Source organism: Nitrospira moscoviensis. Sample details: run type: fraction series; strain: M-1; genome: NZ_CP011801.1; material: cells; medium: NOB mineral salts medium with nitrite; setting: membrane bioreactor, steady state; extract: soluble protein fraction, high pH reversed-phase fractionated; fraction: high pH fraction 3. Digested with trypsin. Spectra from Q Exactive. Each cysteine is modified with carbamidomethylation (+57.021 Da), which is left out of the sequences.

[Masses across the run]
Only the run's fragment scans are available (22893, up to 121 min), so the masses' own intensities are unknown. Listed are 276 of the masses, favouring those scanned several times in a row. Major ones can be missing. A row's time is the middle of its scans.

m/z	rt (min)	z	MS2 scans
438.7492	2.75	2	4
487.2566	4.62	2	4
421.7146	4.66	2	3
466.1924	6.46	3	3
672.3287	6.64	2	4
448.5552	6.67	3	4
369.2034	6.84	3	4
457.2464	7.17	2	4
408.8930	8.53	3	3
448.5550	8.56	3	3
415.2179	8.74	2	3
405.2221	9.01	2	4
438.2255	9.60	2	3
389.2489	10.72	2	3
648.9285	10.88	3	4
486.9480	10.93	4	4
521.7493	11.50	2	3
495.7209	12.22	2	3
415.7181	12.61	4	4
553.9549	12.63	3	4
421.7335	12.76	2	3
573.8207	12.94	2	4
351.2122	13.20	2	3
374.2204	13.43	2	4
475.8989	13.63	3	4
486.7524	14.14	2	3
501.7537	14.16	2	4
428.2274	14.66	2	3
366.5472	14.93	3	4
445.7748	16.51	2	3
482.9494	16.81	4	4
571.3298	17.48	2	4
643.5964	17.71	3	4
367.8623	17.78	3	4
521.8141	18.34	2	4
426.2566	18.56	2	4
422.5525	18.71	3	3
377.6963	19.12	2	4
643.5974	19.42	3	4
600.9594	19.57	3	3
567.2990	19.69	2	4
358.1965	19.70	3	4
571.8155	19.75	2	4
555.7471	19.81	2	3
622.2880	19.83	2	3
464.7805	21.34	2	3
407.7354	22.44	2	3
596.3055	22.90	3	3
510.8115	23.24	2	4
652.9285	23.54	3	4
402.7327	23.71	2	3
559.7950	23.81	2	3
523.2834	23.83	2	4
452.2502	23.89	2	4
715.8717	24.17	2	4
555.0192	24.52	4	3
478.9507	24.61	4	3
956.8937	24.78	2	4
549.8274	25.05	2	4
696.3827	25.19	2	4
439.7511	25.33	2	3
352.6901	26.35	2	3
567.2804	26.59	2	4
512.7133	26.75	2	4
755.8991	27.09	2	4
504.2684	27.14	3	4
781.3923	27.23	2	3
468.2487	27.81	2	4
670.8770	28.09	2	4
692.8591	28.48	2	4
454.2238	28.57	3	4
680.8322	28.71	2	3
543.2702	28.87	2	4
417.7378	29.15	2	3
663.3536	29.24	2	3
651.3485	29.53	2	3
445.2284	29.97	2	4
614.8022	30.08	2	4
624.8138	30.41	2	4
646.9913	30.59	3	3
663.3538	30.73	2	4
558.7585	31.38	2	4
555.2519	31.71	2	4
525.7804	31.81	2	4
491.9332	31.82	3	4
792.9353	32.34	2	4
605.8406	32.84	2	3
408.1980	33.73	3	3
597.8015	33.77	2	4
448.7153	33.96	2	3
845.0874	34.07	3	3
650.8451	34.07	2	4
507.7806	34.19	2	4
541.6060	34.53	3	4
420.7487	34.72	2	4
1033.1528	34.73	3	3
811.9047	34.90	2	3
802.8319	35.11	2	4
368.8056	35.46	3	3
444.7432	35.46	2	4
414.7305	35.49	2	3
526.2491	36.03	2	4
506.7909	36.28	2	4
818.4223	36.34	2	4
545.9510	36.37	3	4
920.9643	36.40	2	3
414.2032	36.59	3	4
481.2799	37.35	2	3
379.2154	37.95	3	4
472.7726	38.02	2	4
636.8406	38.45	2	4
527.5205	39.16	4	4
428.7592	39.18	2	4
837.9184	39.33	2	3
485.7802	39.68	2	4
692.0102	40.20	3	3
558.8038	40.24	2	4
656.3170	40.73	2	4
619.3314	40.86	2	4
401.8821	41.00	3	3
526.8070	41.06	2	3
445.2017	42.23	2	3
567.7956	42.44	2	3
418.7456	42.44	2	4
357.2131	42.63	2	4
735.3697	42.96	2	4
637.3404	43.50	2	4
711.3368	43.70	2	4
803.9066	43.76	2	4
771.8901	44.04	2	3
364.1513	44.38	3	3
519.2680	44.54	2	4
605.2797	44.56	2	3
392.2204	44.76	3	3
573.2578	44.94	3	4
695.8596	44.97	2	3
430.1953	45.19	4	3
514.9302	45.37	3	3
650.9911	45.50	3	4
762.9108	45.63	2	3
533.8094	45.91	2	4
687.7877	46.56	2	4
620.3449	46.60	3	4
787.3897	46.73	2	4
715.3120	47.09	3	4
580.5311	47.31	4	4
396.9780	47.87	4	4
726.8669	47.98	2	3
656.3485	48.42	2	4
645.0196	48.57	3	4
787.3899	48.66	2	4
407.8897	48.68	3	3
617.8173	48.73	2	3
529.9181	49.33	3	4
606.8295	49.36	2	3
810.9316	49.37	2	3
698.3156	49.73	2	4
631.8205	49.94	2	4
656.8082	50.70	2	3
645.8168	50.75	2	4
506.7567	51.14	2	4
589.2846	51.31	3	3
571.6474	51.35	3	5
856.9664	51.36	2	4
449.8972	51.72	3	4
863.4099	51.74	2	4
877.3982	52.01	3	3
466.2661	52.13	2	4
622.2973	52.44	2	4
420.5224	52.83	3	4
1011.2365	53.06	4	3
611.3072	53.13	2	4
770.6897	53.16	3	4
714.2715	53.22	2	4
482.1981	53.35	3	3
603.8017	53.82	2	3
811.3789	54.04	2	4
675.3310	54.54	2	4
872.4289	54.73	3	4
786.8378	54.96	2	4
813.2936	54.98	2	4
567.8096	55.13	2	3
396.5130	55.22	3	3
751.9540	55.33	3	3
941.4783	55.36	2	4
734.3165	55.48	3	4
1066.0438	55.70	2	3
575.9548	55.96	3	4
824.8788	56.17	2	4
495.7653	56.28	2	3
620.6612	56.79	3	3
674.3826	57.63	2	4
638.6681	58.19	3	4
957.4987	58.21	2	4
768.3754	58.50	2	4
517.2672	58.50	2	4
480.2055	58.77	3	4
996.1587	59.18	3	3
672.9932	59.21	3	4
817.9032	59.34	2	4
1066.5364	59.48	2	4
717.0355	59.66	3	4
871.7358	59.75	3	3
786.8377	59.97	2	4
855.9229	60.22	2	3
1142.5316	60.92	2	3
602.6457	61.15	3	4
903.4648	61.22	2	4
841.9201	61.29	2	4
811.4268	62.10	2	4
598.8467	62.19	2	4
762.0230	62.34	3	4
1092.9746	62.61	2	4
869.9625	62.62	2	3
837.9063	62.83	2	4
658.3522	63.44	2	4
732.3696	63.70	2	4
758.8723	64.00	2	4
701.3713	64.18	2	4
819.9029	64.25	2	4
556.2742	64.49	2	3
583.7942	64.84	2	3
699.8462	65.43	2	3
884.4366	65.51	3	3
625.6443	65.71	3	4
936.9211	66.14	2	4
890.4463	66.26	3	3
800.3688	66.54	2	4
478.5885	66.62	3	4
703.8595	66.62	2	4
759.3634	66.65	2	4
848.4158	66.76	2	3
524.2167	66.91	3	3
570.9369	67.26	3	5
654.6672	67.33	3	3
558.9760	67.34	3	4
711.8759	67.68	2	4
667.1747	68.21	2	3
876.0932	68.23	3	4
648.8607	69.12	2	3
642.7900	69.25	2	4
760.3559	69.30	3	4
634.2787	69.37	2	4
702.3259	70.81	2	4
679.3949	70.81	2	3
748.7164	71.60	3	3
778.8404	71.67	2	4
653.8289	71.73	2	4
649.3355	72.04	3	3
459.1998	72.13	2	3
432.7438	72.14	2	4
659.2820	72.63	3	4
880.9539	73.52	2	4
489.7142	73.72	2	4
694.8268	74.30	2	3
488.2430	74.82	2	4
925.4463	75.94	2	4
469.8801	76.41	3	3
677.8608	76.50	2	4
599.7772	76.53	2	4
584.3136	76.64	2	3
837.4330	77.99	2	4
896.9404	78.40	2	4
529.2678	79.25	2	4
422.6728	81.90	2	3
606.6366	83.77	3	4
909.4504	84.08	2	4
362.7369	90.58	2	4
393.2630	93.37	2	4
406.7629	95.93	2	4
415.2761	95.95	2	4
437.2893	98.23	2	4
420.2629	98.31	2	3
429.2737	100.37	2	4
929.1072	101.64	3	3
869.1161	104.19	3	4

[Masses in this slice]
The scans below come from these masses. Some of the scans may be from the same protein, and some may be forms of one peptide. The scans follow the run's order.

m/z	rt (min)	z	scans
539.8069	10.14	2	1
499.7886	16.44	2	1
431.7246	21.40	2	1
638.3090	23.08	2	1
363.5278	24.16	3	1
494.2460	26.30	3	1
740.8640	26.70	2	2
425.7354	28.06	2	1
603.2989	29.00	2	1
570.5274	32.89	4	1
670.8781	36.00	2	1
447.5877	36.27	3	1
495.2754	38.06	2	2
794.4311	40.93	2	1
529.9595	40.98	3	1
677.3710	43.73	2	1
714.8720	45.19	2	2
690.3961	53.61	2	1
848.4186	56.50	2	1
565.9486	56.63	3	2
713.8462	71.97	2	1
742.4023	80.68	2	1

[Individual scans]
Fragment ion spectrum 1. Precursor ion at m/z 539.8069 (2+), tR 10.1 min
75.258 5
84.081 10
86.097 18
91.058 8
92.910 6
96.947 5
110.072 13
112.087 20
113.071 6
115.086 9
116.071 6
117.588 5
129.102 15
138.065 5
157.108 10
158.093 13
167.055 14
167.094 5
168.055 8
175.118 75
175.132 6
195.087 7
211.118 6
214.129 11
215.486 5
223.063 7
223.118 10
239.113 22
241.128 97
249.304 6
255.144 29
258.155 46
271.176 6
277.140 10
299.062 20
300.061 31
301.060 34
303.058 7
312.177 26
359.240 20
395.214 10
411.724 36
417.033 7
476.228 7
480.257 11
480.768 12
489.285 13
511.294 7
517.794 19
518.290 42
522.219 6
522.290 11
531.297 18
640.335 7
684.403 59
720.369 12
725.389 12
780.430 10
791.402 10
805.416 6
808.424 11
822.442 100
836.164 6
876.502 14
Interpretation: THRPVEALR (prob. 99%)
What each peak is:
  175.118 y1
  359.240 y3
  684.403 y6
  489.285 y8^2
  239.113 b2
  395.214 b3
  720.369 b6
  157.108 y1-H2O
  158.093 y1-NH3
  271.176 y2-NH3
  480.768 y8-NH3^2
  211.118 a2
  531.297 p-NH3^2
  86.097 imm(L/I)
  110.072 imm(H)
  112.087 imm(R-NH3)
Looks chimeric with: TRPPSTPAPR (2+, m/z 540.30): b2 258.155, b6 640.335, y7 725.389, b8 808.424, y8 822.442

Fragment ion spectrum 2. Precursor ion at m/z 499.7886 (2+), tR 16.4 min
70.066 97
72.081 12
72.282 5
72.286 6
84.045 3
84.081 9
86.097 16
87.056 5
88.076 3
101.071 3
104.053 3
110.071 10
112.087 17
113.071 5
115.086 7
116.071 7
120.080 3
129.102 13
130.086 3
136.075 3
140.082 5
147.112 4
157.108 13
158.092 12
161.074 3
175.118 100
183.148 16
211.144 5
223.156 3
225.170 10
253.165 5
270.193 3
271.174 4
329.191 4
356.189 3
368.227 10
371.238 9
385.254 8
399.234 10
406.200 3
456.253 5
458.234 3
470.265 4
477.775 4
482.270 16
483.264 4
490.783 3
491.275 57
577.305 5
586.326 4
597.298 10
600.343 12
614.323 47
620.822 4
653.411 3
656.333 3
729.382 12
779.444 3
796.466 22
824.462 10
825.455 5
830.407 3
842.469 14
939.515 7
Interpretation: RIETNPLR (prob. 99%)
What each peak is:
  175.118 y1
  385.254 y3
  600.343 y5
  729.382 y6
  842.469 y7
  270.193 b2
  399.234 b3
  614.323 b5
  356.189 b6^2
  824.462 b7
  157.108 y1-H2O
  158.092 y1-NH3
  271.174 y2-NH3
  368.227 y3-NH3
  253.165 b2-NH3
  482.270 b4-H2O
  597.298 b5-NH3
  371.238 a3
  586.326 a5
  796.466 a7
  490.783 p-H2O^2
  491.275 p-NH3^2
  183.148 int(PL-CO)
  211.144 int(PL)
  70.066 imm(P)
  84.045 imm(E-H2O)
  86.097 imm(L/I)
  87.056 imm(N)
  112.087 imm(R-NH3)

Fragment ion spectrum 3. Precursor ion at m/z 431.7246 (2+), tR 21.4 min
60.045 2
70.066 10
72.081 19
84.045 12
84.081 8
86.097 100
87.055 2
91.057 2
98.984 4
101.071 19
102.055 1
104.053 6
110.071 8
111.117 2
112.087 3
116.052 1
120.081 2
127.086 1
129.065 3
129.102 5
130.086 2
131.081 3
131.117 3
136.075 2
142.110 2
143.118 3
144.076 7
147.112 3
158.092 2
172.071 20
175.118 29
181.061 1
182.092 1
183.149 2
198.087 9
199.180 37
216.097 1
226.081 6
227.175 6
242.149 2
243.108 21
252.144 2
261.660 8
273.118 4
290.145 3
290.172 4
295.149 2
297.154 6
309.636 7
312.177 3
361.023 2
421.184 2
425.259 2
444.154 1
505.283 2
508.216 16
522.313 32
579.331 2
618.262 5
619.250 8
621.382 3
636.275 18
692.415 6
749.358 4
Interpretation: LLQSMDR (prob. 99%)
What each peak is:
  175.118 y1
  290.145 y2
  421.184 y3
  508.216 y4
  636.275 y5
  749.358 y6
  227.175 b2
  158.092 y1-NH3
  273.118 y2-NH3
  618.262 y5-H2O
  619.250 y5-NH3
  309.636 y5-H2O^2
  199.180 a2
  198.087 int(QS-H2O)
  216.097 int(QS)
  242.149 int(LQ)
  60.045 imm(S)
  84.045 imm(Q-NH3)
  86.097 imm(L/I)
  101.071 imm(Q)
  104.053 imm(M)
  112.087 imm(R-NH3)

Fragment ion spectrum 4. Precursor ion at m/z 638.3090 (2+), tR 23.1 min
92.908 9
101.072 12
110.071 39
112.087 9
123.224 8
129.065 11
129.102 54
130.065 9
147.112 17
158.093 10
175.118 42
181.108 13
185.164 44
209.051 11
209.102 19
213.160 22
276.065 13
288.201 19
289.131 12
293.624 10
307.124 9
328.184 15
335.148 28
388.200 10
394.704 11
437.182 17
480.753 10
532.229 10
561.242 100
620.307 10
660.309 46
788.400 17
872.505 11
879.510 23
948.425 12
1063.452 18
Interpretation: VLDCKVPECR (prob. 99%)
What each peak is:
  175.118 y1
  335.148 y2
  561.242 y4
  660.309 y5
  788.400 y6
  394.704 y6^2
  948.425 y7
  1063.452 y8
  532.229 y8^2
  213.160 b2
  328.184 b3
  158.093 y1-NH3
  185.164 a2
  276.065 int(DC)
  289.131 int(CK)
  388.200 int(CKV)
  112.087 imm(R-NH3)

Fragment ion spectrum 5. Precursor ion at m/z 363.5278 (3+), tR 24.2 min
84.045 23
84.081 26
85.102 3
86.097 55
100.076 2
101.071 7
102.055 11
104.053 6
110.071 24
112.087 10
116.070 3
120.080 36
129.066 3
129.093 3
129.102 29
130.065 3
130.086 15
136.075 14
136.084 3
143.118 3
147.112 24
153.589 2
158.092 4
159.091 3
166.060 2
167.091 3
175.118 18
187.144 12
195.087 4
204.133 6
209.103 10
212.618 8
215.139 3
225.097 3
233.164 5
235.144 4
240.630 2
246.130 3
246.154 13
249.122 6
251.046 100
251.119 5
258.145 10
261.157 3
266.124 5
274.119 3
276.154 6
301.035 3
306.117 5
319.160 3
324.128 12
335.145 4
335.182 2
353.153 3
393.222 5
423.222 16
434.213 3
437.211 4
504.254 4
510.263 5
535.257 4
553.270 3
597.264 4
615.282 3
Interpretation: AGHSVTLFEK (prob. 99%)
What each peak is:
  147.112 y1
  276.154 y2
  423.222 y3
  129.066 b2
  266.124 b3
  353.153 b4
  553.270 b6
  129.102 y1-H2O
  130.086 y1-NH3
  258.145 y2-H2O
  335.145 b4-H2O
  434.213 b5-H2O
  535.257 b6-H2O
  101.071 a2
  84.045 imm(E-H2O)
  84.081 imm(K-NH3)
  86.097 imm(L/I)
  102.055 imm(E)
  110.071 imm(H)
  120.080 imm(F)

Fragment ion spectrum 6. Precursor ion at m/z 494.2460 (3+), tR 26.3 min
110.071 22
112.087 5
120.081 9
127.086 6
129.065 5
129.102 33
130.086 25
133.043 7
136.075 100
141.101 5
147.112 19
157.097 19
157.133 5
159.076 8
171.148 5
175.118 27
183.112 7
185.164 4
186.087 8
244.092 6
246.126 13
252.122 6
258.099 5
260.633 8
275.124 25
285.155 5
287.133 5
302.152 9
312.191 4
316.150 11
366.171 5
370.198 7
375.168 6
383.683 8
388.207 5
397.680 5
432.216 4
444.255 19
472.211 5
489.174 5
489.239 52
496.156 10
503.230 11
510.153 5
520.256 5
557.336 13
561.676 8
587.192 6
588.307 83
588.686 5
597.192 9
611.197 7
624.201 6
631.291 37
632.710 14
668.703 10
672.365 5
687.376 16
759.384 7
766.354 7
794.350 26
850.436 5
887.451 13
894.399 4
Interpretation: HHLDQYVVGQER (prob. 99%)
What each peak is:
  175.118 y1
  432.216 y3
  489.239 y4
  588.307 y5
  687.376 y6
  850.436 y7
  275.124 b2
  388.207 b3
  503.230 b4
  252.122 b4^2
  631.291 b5
  316.150 b5^2
  794.350 b6
  397.680 b6^2
  287.133 y2-NH3
  472.211 y4-NH3
  370.198 b3-H2O
  766.354 a6
  129.102 int(VG-CO)
  157.097 int(VG)
  186.087 int(GQ)
  244.092 int(DQ)
  285.155 int(VGQ)
  110.071 imm(H)
  112.087 imm(R-NH3)
  136.075 imm(Y)

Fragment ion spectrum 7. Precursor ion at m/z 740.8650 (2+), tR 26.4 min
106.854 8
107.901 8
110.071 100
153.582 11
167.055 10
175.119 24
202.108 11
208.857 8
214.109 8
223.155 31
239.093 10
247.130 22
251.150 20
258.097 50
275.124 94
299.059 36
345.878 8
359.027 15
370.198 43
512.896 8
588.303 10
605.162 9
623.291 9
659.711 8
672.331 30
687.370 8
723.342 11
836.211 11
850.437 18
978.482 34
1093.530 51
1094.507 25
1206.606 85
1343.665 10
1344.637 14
The same neutral mass as scan 6, at another charge and at about the same time. Shared peaks include scan 6's b2, y1, y5, y6 and y7.
Interpretation: HHLDQYVVGQER (prob. 99%)
What each peak is:
  175.119 y1
  588.303 y5
  687.370 y6
  850.437 y7
  978.482 y8
  1093.530 y9
  1206.606 y10
  1343.665 y11
  672.331 y11^2
  275.124 b2
  370.198 b3-H2O
  247.130 a2
  223.155 int(HL-CO)
  251.150 int(HL)
  110.071 imm(H)

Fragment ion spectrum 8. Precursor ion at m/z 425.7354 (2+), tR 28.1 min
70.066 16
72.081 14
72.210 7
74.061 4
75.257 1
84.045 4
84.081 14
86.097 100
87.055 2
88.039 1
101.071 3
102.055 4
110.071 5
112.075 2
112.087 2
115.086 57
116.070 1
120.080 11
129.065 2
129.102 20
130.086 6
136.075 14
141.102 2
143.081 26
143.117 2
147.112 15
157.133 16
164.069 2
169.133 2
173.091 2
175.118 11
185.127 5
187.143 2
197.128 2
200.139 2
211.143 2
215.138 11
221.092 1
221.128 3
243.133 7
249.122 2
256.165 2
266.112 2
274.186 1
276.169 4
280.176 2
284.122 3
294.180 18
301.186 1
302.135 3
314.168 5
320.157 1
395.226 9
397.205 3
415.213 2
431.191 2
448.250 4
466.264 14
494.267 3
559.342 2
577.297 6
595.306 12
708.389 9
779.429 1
Interpretation: AALEATFK (prob. 99%)
What each peak is:
  147.112 y1
  294.180 y2
  395.226 y3
  466.264 y4
  595.306 y5
  708.389 y6
  779.429 y7
  143.081 b2
  256.165 b3
  129.102 y1-H2O
  130.086 y1-NH3
  276.169 y2-H2O
  448.250 y4-H2O
  577.297 y5-H2O
  115.086 a2
  157.133 int(AL-CO)
  173.091 int(AT)
  185.127 int(AL)
  215.138 int(LE-CO)
  221.128 int(TF-CO)
  243.133 int(LE)
  249.122 int(TF)
  284.122 int(EAT-H2O)
  302.135 int(EAT)
  314.168 int(ALE)
  320.157 int(ATF)
  74.061 imm(T)
  84.045 imm(E-H2O)
  84.081 imm(K-NH3)
  86.097 imm(L/I)
  102.055 imm(E)
  120.080 imm(F)

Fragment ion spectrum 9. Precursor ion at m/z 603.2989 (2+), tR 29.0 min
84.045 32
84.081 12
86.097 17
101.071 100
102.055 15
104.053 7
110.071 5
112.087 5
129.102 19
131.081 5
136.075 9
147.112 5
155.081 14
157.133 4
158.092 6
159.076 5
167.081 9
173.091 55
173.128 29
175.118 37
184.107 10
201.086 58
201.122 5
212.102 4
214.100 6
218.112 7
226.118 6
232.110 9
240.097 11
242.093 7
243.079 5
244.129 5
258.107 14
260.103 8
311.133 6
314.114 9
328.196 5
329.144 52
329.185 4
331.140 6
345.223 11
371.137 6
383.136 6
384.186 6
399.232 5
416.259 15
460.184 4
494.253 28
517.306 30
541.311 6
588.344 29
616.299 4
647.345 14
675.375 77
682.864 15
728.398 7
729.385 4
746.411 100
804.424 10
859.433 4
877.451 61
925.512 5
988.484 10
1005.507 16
Interpretation: AEQMASATAGLR (prob. 99%)
What each peak is:
  175.118 y1
  345.223 y3
  416.259 y4
  517.306 y5
  588.344 y6
  675.375 y7
  746.411 y8
  877.451 y9
  1005.507 y10
  201.086 b2
  329.144 b3
  460.184 b4
  158.092 y1-NH3
  328.196 y3-NH3
  399.232 y4-NH3
  329.185 y7-H2O^2
  728.398 y8-H2O
  729.385 y8-NH3
  859.433 y9-H2O
  988.484 y10-NH3
  494.253 y10-H2O^2
  311.133 b3-H2O
  173.091 a2
  131.081 int(AS-CO)
  159.076 int(AS)
  226.118 int(ATA-H2O)
  232.110 int(QM-CO)
  240.097 int(EQ-H2O)
  244.129 int(ATA)
  258.107 int(EQ)
  260.103 int(QM)
  331.140 int(QMA)
  84.045 imm(E-H2O)
  86.097 imm(L/I)
  101.071 imm(Q)
  102.055 imm(E)
  104.053 imm(M)
  112.087 imm(R-NH3)

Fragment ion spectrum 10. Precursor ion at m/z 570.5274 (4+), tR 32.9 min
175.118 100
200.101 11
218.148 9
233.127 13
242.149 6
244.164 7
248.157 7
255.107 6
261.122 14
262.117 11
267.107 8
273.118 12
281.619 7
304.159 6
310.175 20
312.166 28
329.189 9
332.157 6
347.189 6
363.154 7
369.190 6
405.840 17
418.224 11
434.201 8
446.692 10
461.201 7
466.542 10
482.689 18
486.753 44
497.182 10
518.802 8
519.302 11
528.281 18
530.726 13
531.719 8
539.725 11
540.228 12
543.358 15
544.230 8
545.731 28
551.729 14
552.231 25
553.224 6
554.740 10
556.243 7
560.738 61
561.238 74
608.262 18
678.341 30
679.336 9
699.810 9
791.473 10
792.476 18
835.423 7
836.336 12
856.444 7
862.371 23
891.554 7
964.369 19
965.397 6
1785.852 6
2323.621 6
Interpretation: HEASHATESHAGLSALPYAEAK picked at isotope +2 (prob. 90%)
What each peak is:
  218.148 y2
  347.189 y3
  418.224 y4
  678.341 y6
  267.107 b2
  281.619 b5^2
  544.230 b10^2
  363.154 b10^3
  608.262 b12^2
  405.840 b12^3

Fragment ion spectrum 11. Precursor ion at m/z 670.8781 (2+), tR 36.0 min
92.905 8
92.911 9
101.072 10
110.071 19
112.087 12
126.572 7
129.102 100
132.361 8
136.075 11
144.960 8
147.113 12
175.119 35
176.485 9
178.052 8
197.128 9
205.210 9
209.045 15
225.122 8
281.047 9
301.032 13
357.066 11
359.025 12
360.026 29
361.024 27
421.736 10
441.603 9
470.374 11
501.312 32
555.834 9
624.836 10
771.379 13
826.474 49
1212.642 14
Interpretation: KSVAEPLDGGLVR (prob. 90%)
What each peak is:
  175.119 y1
  501.312 y5
  826.474 y8
  1212.642 y12
  112.087 imm(R-NH3)

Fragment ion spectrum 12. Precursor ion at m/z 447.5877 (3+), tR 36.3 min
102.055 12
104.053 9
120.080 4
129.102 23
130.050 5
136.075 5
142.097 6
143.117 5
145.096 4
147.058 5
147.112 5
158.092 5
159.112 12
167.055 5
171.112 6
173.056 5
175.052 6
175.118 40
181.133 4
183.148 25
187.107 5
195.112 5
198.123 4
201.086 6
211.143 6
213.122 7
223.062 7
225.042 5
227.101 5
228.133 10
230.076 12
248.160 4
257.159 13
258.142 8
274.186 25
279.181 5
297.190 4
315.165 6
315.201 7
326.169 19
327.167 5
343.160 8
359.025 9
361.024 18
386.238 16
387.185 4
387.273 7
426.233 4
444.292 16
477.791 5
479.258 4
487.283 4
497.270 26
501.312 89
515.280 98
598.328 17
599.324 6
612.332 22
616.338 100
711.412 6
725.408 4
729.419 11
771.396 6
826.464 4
Interpretation: KSVAEPLDGGLVR (prob. 99%)
What each peak is:
  175.118 y1
  274.186 y2
  387.273 y3
  444.292 y4
  501.312 y5
  616.338 y6
  729.419 y7
  315.201 b3
  386.238 b4
  515.280 b5
  258.142 b5^2
  612.332 b6
  158.092 y1-NH3
  257.159 y2-NH3
  598.328 y6-H2O
  711.412 y7-H2O
  198.123 b2-H2O
  297.190 b3-H2O
  497.270 b5-H2O
  487.283 a5
  143.117 int(VA-CO)
  159.112 int(SV-CO)
  171.112 int(VA)
  173.056 int(DG)
  183.148 int(PL-CO)
  187.107 int(SV)
  201.086 int(AE)
  211.143 int(PL)
  227.101 int(EP)
  228.133 int(GGL)
  230.076 int(DGG)
  326.169 int(PLD)
  343.160 int(LDGG)
  387.185 int(SVAE)
  102.055 imm(E)

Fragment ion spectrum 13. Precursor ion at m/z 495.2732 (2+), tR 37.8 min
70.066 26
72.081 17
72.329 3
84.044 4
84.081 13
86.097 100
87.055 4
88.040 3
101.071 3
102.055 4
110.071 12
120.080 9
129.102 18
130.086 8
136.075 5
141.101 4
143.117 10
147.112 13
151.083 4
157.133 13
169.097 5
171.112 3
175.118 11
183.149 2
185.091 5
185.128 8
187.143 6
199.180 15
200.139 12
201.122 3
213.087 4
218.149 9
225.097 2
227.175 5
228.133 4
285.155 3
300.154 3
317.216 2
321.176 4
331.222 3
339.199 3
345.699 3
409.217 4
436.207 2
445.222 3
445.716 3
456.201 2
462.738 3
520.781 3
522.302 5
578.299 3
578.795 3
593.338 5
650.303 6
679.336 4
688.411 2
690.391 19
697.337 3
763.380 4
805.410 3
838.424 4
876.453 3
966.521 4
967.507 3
Interpretation: LADPALYAR (prob. 99%)
What each peak is:
  175.118 y1
  409.217 y3
  522.302 y4
  593.338 y5
  690.391 y6
  345.699 y6^2
  805.410 y7
  876.453 y8
  185.128 b2
  300.154 b3
  157.133 a2
  141.101 int(PA-CO)
  169.097 int(PA)
  185.091 int(DP-CO)
  213.087 int(DP)
  70.066 imm(P)
  86.097 imm(L/I)
  88.040 imm(D)
  136.075 imm(Y)

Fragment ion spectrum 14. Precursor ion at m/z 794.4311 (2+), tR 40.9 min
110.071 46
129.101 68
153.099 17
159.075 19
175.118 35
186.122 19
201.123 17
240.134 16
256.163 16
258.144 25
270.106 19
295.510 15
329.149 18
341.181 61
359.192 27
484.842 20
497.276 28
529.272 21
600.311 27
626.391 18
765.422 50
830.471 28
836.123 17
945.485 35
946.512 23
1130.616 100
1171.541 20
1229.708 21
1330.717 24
Interpretation: TGVTVGKDITAEQLR (prob. 90%)
What each peak is:
  175.118 y1
  830.471 y7
  945.485 y8
  1130.616 y10
  1229.708 y11
  1330.717 y12
  159.075 b2
  258.144 b3
  359.192 b4
  240.134 b3-H2O
  341.181 b4-H2O
  497.276 b6-H2O
  186.122 int(GK)
  201.123 int(VT)

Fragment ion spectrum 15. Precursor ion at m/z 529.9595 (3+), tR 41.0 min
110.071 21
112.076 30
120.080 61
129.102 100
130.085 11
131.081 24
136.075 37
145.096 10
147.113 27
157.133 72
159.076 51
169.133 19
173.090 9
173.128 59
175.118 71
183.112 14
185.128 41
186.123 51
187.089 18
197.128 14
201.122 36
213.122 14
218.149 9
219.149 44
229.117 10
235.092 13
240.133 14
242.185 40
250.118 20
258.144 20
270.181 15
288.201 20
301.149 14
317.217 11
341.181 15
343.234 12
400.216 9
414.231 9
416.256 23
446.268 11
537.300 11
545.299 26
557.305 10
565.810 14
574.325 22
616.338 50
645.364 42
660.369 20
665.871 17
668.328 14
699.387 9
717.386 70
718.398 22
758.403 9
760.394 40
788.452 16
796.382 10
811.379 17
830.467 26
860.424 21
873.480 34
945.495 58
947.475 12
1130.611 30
The same neutral mass as scan 14, at another charge and at about the same time. Recurring here: that scan's b2, b3, y1, y7, y8 and y10.
Interpretation: TGVTVGKDITAEQLR (prob. 99%)
What each peak is:
  175.118 y1
  288.201 y2
  416.256 y3
  545.299 y4
  616.338 y5
  717.386 y6
  830.467 y7
  945.495 y8
  537.300 y9^2
  1130.611 y10
  565.810 y10^2
  665.871 y12^2
  159.076 b2
  258.144 b3
  758.403 b8
  240.133 b3-H2O
  341.181 b4-H2O
  131.081 a2
  301.149 int(GKD)
  400.216 int(VGKD)
  414.231 int(GKDI)

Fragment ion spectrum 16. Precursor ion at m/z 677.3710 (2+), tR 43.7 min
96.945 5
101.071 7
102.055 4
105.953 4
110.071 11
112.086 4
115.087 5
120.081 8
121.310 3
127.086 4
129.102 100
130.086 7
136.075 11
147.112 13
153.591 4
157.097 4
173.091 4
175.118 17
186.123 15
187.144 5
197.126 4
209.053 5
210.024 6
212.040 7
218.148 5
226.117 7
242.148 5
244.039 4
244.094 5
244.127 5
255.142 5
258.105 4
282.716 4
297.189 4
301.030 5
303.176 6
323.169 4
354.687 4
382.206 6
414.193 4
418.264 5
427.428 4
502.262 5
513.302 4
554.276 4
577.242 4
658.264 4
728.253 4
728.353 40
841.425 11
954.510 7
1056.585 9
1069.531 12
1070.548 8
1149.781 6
Interpretation: GVKDLLPEETPR (prob. 99%)
What each peak is:
  175.118 y1
  502.262 y4
  728.353 y6
  841.425 y7
  954.510 y8
  1069.531 y9
  157.097 b2
  513.302 b5
  255.142 y2-NH3
  382.206 b4-H2O
  129.102 a2
  244.127 int(KD)
  102.055 imm(E)
  112.086 imm(R-NH3)

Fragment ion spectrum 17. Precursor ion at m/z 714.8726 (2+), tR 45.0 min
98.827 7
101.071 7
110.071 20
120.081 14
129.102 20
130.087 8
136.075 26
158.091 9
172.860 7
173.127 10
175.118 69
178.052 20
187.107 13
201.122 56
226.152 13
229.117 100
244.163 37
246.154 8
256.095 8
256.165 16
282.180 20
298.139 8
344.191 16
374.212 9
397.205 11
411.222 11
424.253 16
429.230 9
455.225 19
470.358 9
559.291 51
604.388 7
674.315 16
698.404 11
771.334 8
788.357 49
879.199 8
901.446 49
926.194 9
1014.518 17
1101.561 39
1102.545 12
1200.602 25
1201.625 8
Interpretation: VEVSLLNDGQQAR (prob. 99%)
What each peak is:
  175.118 y1
  246.154 y2
  374.212 y3
  559.291 y5
  674.315 y6
  788.357 y7
  901.446 y8
  1014.518 y9
  1101.561 y10
  229.117 b2
  158.091 y1-NH3
  771.334 y7-NH3
  397.205 b4-H2O
  201.122 a2
  187.107 int(VS)
  429.230 int(EVSL)
  101.071 imm(Q)

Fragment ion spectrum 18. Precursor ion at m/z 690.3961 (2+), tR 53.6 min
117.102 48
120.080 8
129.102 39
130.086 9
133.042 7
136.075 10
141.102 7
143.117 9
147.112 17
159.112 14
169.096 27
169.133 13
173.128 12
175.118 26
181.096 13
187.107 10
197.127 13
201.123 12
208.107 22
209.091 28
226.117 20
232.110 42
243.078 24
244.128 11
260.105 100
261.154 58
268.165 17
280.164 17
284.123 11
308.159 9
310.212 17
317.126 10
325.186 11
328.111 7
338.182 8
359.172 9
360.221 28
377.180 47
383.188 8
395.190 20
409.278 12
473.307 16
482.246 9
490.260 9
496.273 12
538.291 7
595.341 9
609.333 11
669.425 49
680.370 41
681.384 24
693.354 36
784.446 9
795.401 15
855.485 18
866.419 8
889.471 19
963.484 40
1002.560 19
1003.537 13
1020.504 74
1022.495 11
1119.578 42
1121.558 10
Interpretation: QPVSLADPVLVNK (prob. 99%)
What each peak is:
  147.112 y1
  261.154 y2
  360.221 y3
  473.307 y4
  669.425 y6
  784.446 y7
  855.485 y8
  226.117 b2
  325.186 b3
  129.102 y1-H2O
  130.086 y1-NH3
  244.128 y2-NH3
  208.107 b2-H2O
  209.091 b2-NH3
  308.159 b3-NH3
  395.190 b4-NH3
  693.354 b7-H2O
  889.471 b9-H2O
  1002.560 b10-H2O
  1003.537 b10-NH3
  681.384 p-H2O^2
  284.123 int(ADP)
  310.212 int(PVL)
  383.188 int(ADPV)
  409.278 int(PVLV)
Looks chimeric with: VCVGPADAALSYR (2+, m/z 689.84): y1 175.118, b2 260.105, y2 338.182, b3 359.172, y4 538.291, y5 609.333, y6 680.370, y9 963.484, y10 1020.504, y11 1119.578

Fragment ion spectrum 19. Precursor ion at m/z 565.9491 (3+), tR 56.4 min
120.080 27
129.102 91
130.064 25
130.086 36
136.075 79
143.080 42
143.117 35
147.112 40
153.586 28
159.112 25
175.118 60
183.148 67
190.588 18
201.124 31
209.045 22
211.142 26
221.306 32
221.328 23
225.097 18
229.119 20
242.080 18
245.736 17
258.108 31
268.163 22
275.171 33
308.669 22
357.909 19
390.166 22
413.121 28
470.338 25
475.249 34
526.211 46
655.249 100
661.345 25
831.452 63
Interpretation: HDCLEPLGLSVAEGAK (prob. 99%)
What each peak is:
  147.112 y1
  275.171 y3
  475.249 y5
  661.345 y7
  831.452 y9
  413.121 b3
  526.211 b4
  655.249 b5
  129.102 y1-H2O
  130.086 y1-NH3
  201.124 y2-NH3
  229.119 y5-H2O^2
  225.097 a2
  258.108 int(AEG)
  268.163 int(PLG)

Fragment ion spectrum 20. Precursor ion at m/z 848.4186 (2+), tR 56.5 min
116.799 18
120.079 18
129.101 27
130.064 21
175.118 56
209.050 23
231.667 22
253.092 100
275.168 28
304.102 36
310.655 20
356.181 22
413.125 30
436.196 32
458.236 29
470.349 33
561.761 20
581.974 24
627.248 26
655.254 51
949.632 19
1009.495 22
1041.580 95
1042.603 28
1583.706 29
The same neutral mass as scan 19, at another charge and at about the same time. Recurring here: scan 19's b3, b5 and y3.
Interpretation: HDCLEPLGLSVAEGAK (prob. 90%)
What each peak is:
  275.168 y3
  1041.580 y11
  253.092 b2
  413.125 b3
  655.254 b5
  561.761 b10^2
  129.101 y1-H2O
  627.248 a5

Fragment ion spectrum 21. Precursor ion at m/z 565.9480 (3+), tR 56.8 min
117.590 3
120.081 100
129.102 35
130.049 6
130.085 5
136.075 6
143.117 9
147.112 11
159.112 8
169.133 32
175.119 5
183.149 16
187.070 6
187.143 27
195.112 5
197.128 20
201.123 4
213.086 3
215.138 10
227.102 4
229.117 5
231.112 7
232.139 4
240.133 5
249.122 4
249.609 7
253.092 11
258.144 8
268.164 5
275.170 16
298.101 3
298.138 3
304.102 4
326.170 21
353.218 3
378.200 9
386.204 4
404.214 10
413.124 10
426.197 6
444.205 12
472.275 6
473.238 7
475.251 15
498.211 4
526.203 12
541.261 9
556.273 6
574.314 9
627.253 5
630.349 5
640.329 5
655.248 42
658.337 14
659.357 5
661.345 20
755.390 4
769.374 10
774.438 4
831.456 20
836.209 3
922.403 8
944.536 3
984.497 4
The same neutral mass as scan 20, at another charge and at about the same time. The peaks in common include scan 20's b2, b3, b5 and y3.
Interpretation: HDCLEPLGLSVAEGAK (prob. 99%)
What each peak is:
  147.112 y1
  275.170 y3
  404.214 y4
  475.251 y5
  574.314 y6
  661.345 y7
  774.438 y8
  831.456 y9
  944.536 y10
  253.092 b2
  413.124 b3
  526.203 b4
  655.248 b5
  922.403 b8
  129.102 y1-H2O
  130.085 y1-NH3
  201.123 y2-NH3
  258.144 y3-NH3
  386.204 y4-H2O
  498.211 a4
  627.253 a5
  268.164 int(PLG)

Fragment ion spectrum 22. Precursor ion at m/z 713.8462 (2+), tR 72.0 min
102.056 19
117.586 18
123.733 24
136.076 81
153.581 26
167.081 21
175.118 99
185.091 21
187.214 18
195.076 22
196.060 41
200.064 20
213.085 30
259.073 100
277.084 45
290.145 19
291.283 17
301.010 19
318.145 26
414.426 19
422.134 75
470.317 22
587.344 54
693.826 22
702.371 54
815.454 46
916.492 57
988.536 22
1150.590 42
Interpretation: EM[Oxidation]YATIDALIDR (prob. 99%)
What each peak is:
  175.118 y1
  290.145 y2
  587.344 y5
  702.371 y6
  815.454 y7
  916.492 y8
  1150.590 y10
  277.084 b2
  213.085 b2-CH4SO
  259.073 b2-H2O
  422.134 b3-H2O
  102.056 a1
  136.076 imm(Y)

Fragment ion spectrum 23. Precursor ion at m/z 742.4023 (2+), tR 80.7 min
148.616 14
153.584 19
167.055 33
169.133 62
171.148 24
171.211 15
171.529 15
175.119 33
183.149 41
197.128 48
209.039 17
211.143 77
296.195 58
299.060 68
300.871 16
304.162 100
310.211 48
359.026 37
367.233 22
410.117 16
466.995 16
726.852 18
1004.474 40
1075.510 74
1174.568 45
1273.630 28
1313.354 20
Interpretation: LPVVATLEELDER (prob. 99%)
What each peak is:
  175.119 y1
  304.162 y2
  1004.474 y8
  1075.510 y9
  1174.568 y10
  211.143 b2
  310.211 b3
  183.149 a2
  169.133 int(PV-CO)
  197.128 int(PV)
  296.195 int(PVV)
  367.233 int(PVVA)

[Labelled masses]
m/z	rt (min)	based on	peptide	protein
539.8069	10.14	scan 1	THRPVEALR	Uncharacterized protein (A0A0K2GJV2)
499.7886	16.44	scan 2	RIETNPLR	hisS
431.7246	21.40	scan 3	LLQSMDR	Uncharacterized protein (A0A0K2GJV2)
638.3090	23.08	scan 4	VLDCKVPECR	hisS
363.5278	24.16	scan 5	AGHSVTLFEK	gltD
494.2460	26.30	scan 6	HHLDQYVVGQER	clpX
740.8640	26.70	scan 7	HHLDQYVVGQER	clpX
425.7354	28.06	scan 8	AALEATFK	cztS
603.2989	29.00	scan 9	AEQMASATAGLR	pal
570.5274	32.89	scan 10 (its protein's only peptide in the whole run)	HEASHATESHAGLSALPYAEAK picked at isotope +2	Sigma54 dependent transcriptional regulator (A0A0K2GHV0) (rests on one peptide)
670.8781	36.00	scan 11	KSVAEPLDGGLVR	Uncharacterized protein (A0A0K2G6W1)
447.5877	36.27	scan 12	KSVAEPLDGGLVR	Uncharacterized protein (A0A0K2G6W1)
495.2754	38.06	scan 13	LADPALYAR	Putative ABC transporter, periplasmic substrate-binding protein, MCE domain-containing (A0A0K2GB24)
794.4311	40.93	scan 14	TGVTVGKDITAEQLR	gltD
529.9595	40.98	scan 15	TGVTVGKDITAEQLR	gltD
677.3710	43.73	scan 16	GVKDLLPEETPR	hisS
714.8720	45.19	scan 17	VEVSLLNDGQQAR	cztS
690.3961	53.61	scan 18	QPVSLADPVLVNK	Uncharacterized protein (A0A0K2G6W1)
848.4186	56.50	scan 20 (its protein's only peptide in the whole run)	HDCLEPLGLSVAEGAK	Plasmid maintenance system antidote protein, XRE family (A0A0K2G891) (rests on one peptide)
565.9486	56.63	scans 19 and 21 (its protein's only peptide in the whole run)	HDCLEPLGLSVAEGAK	Plasmid maintenance system antidote protein, XRE family (A0A0K2G891) (rests on one peptide)
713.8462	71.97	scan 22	EM[Oxidation]YATIDALIDR	Ribosome hibernation promoting factor (A0A0K2GAN6)
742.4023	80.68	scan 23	LPVVATLEELDER	clpX

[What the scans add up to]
- Scans 1 and 3: 2 peptides of Uncharacterized protein (NITMOv2_4865, A0A0K2GJV2). These scans cover residues 16-24 and 103-109 of its 113 residues.
- Scans 2, 4 and 16: 3 peptides of Histidine--tRNA ligase (hisS, A0A0K2GJW2). These scans cover residues 7-18 and 196-213 of its 427 residues.
- Scans 5, 14 and 15: 2 peptides of Glutamate synthase [NADPH] small chain (gltD, A0A0K2GGQ9). These scans cover residues 167-176 and 214-228 of its 478 residues.
- Scans 6, 7 and 23: 2 peptides of ATP-dependent Clp protease ATP-binding subunit ClpX (clpX, A0A0K2G6R0). These scans cover residues 69-80 and 304-316 of its 418 residues.
- Scans 8 and 17: 2 peptides of histidine kinase (cztS, A0A0K2G7R8). These scans cover residues 107-114 and 378-390 of its 467 residues.
- Scans 11, 12 and 18: 2 peptides of Uncharacterized protein (NITMOv2_0249, A0A0K2G6W1). These scans cover residues 18-30 and 46-58 of its 86 residues.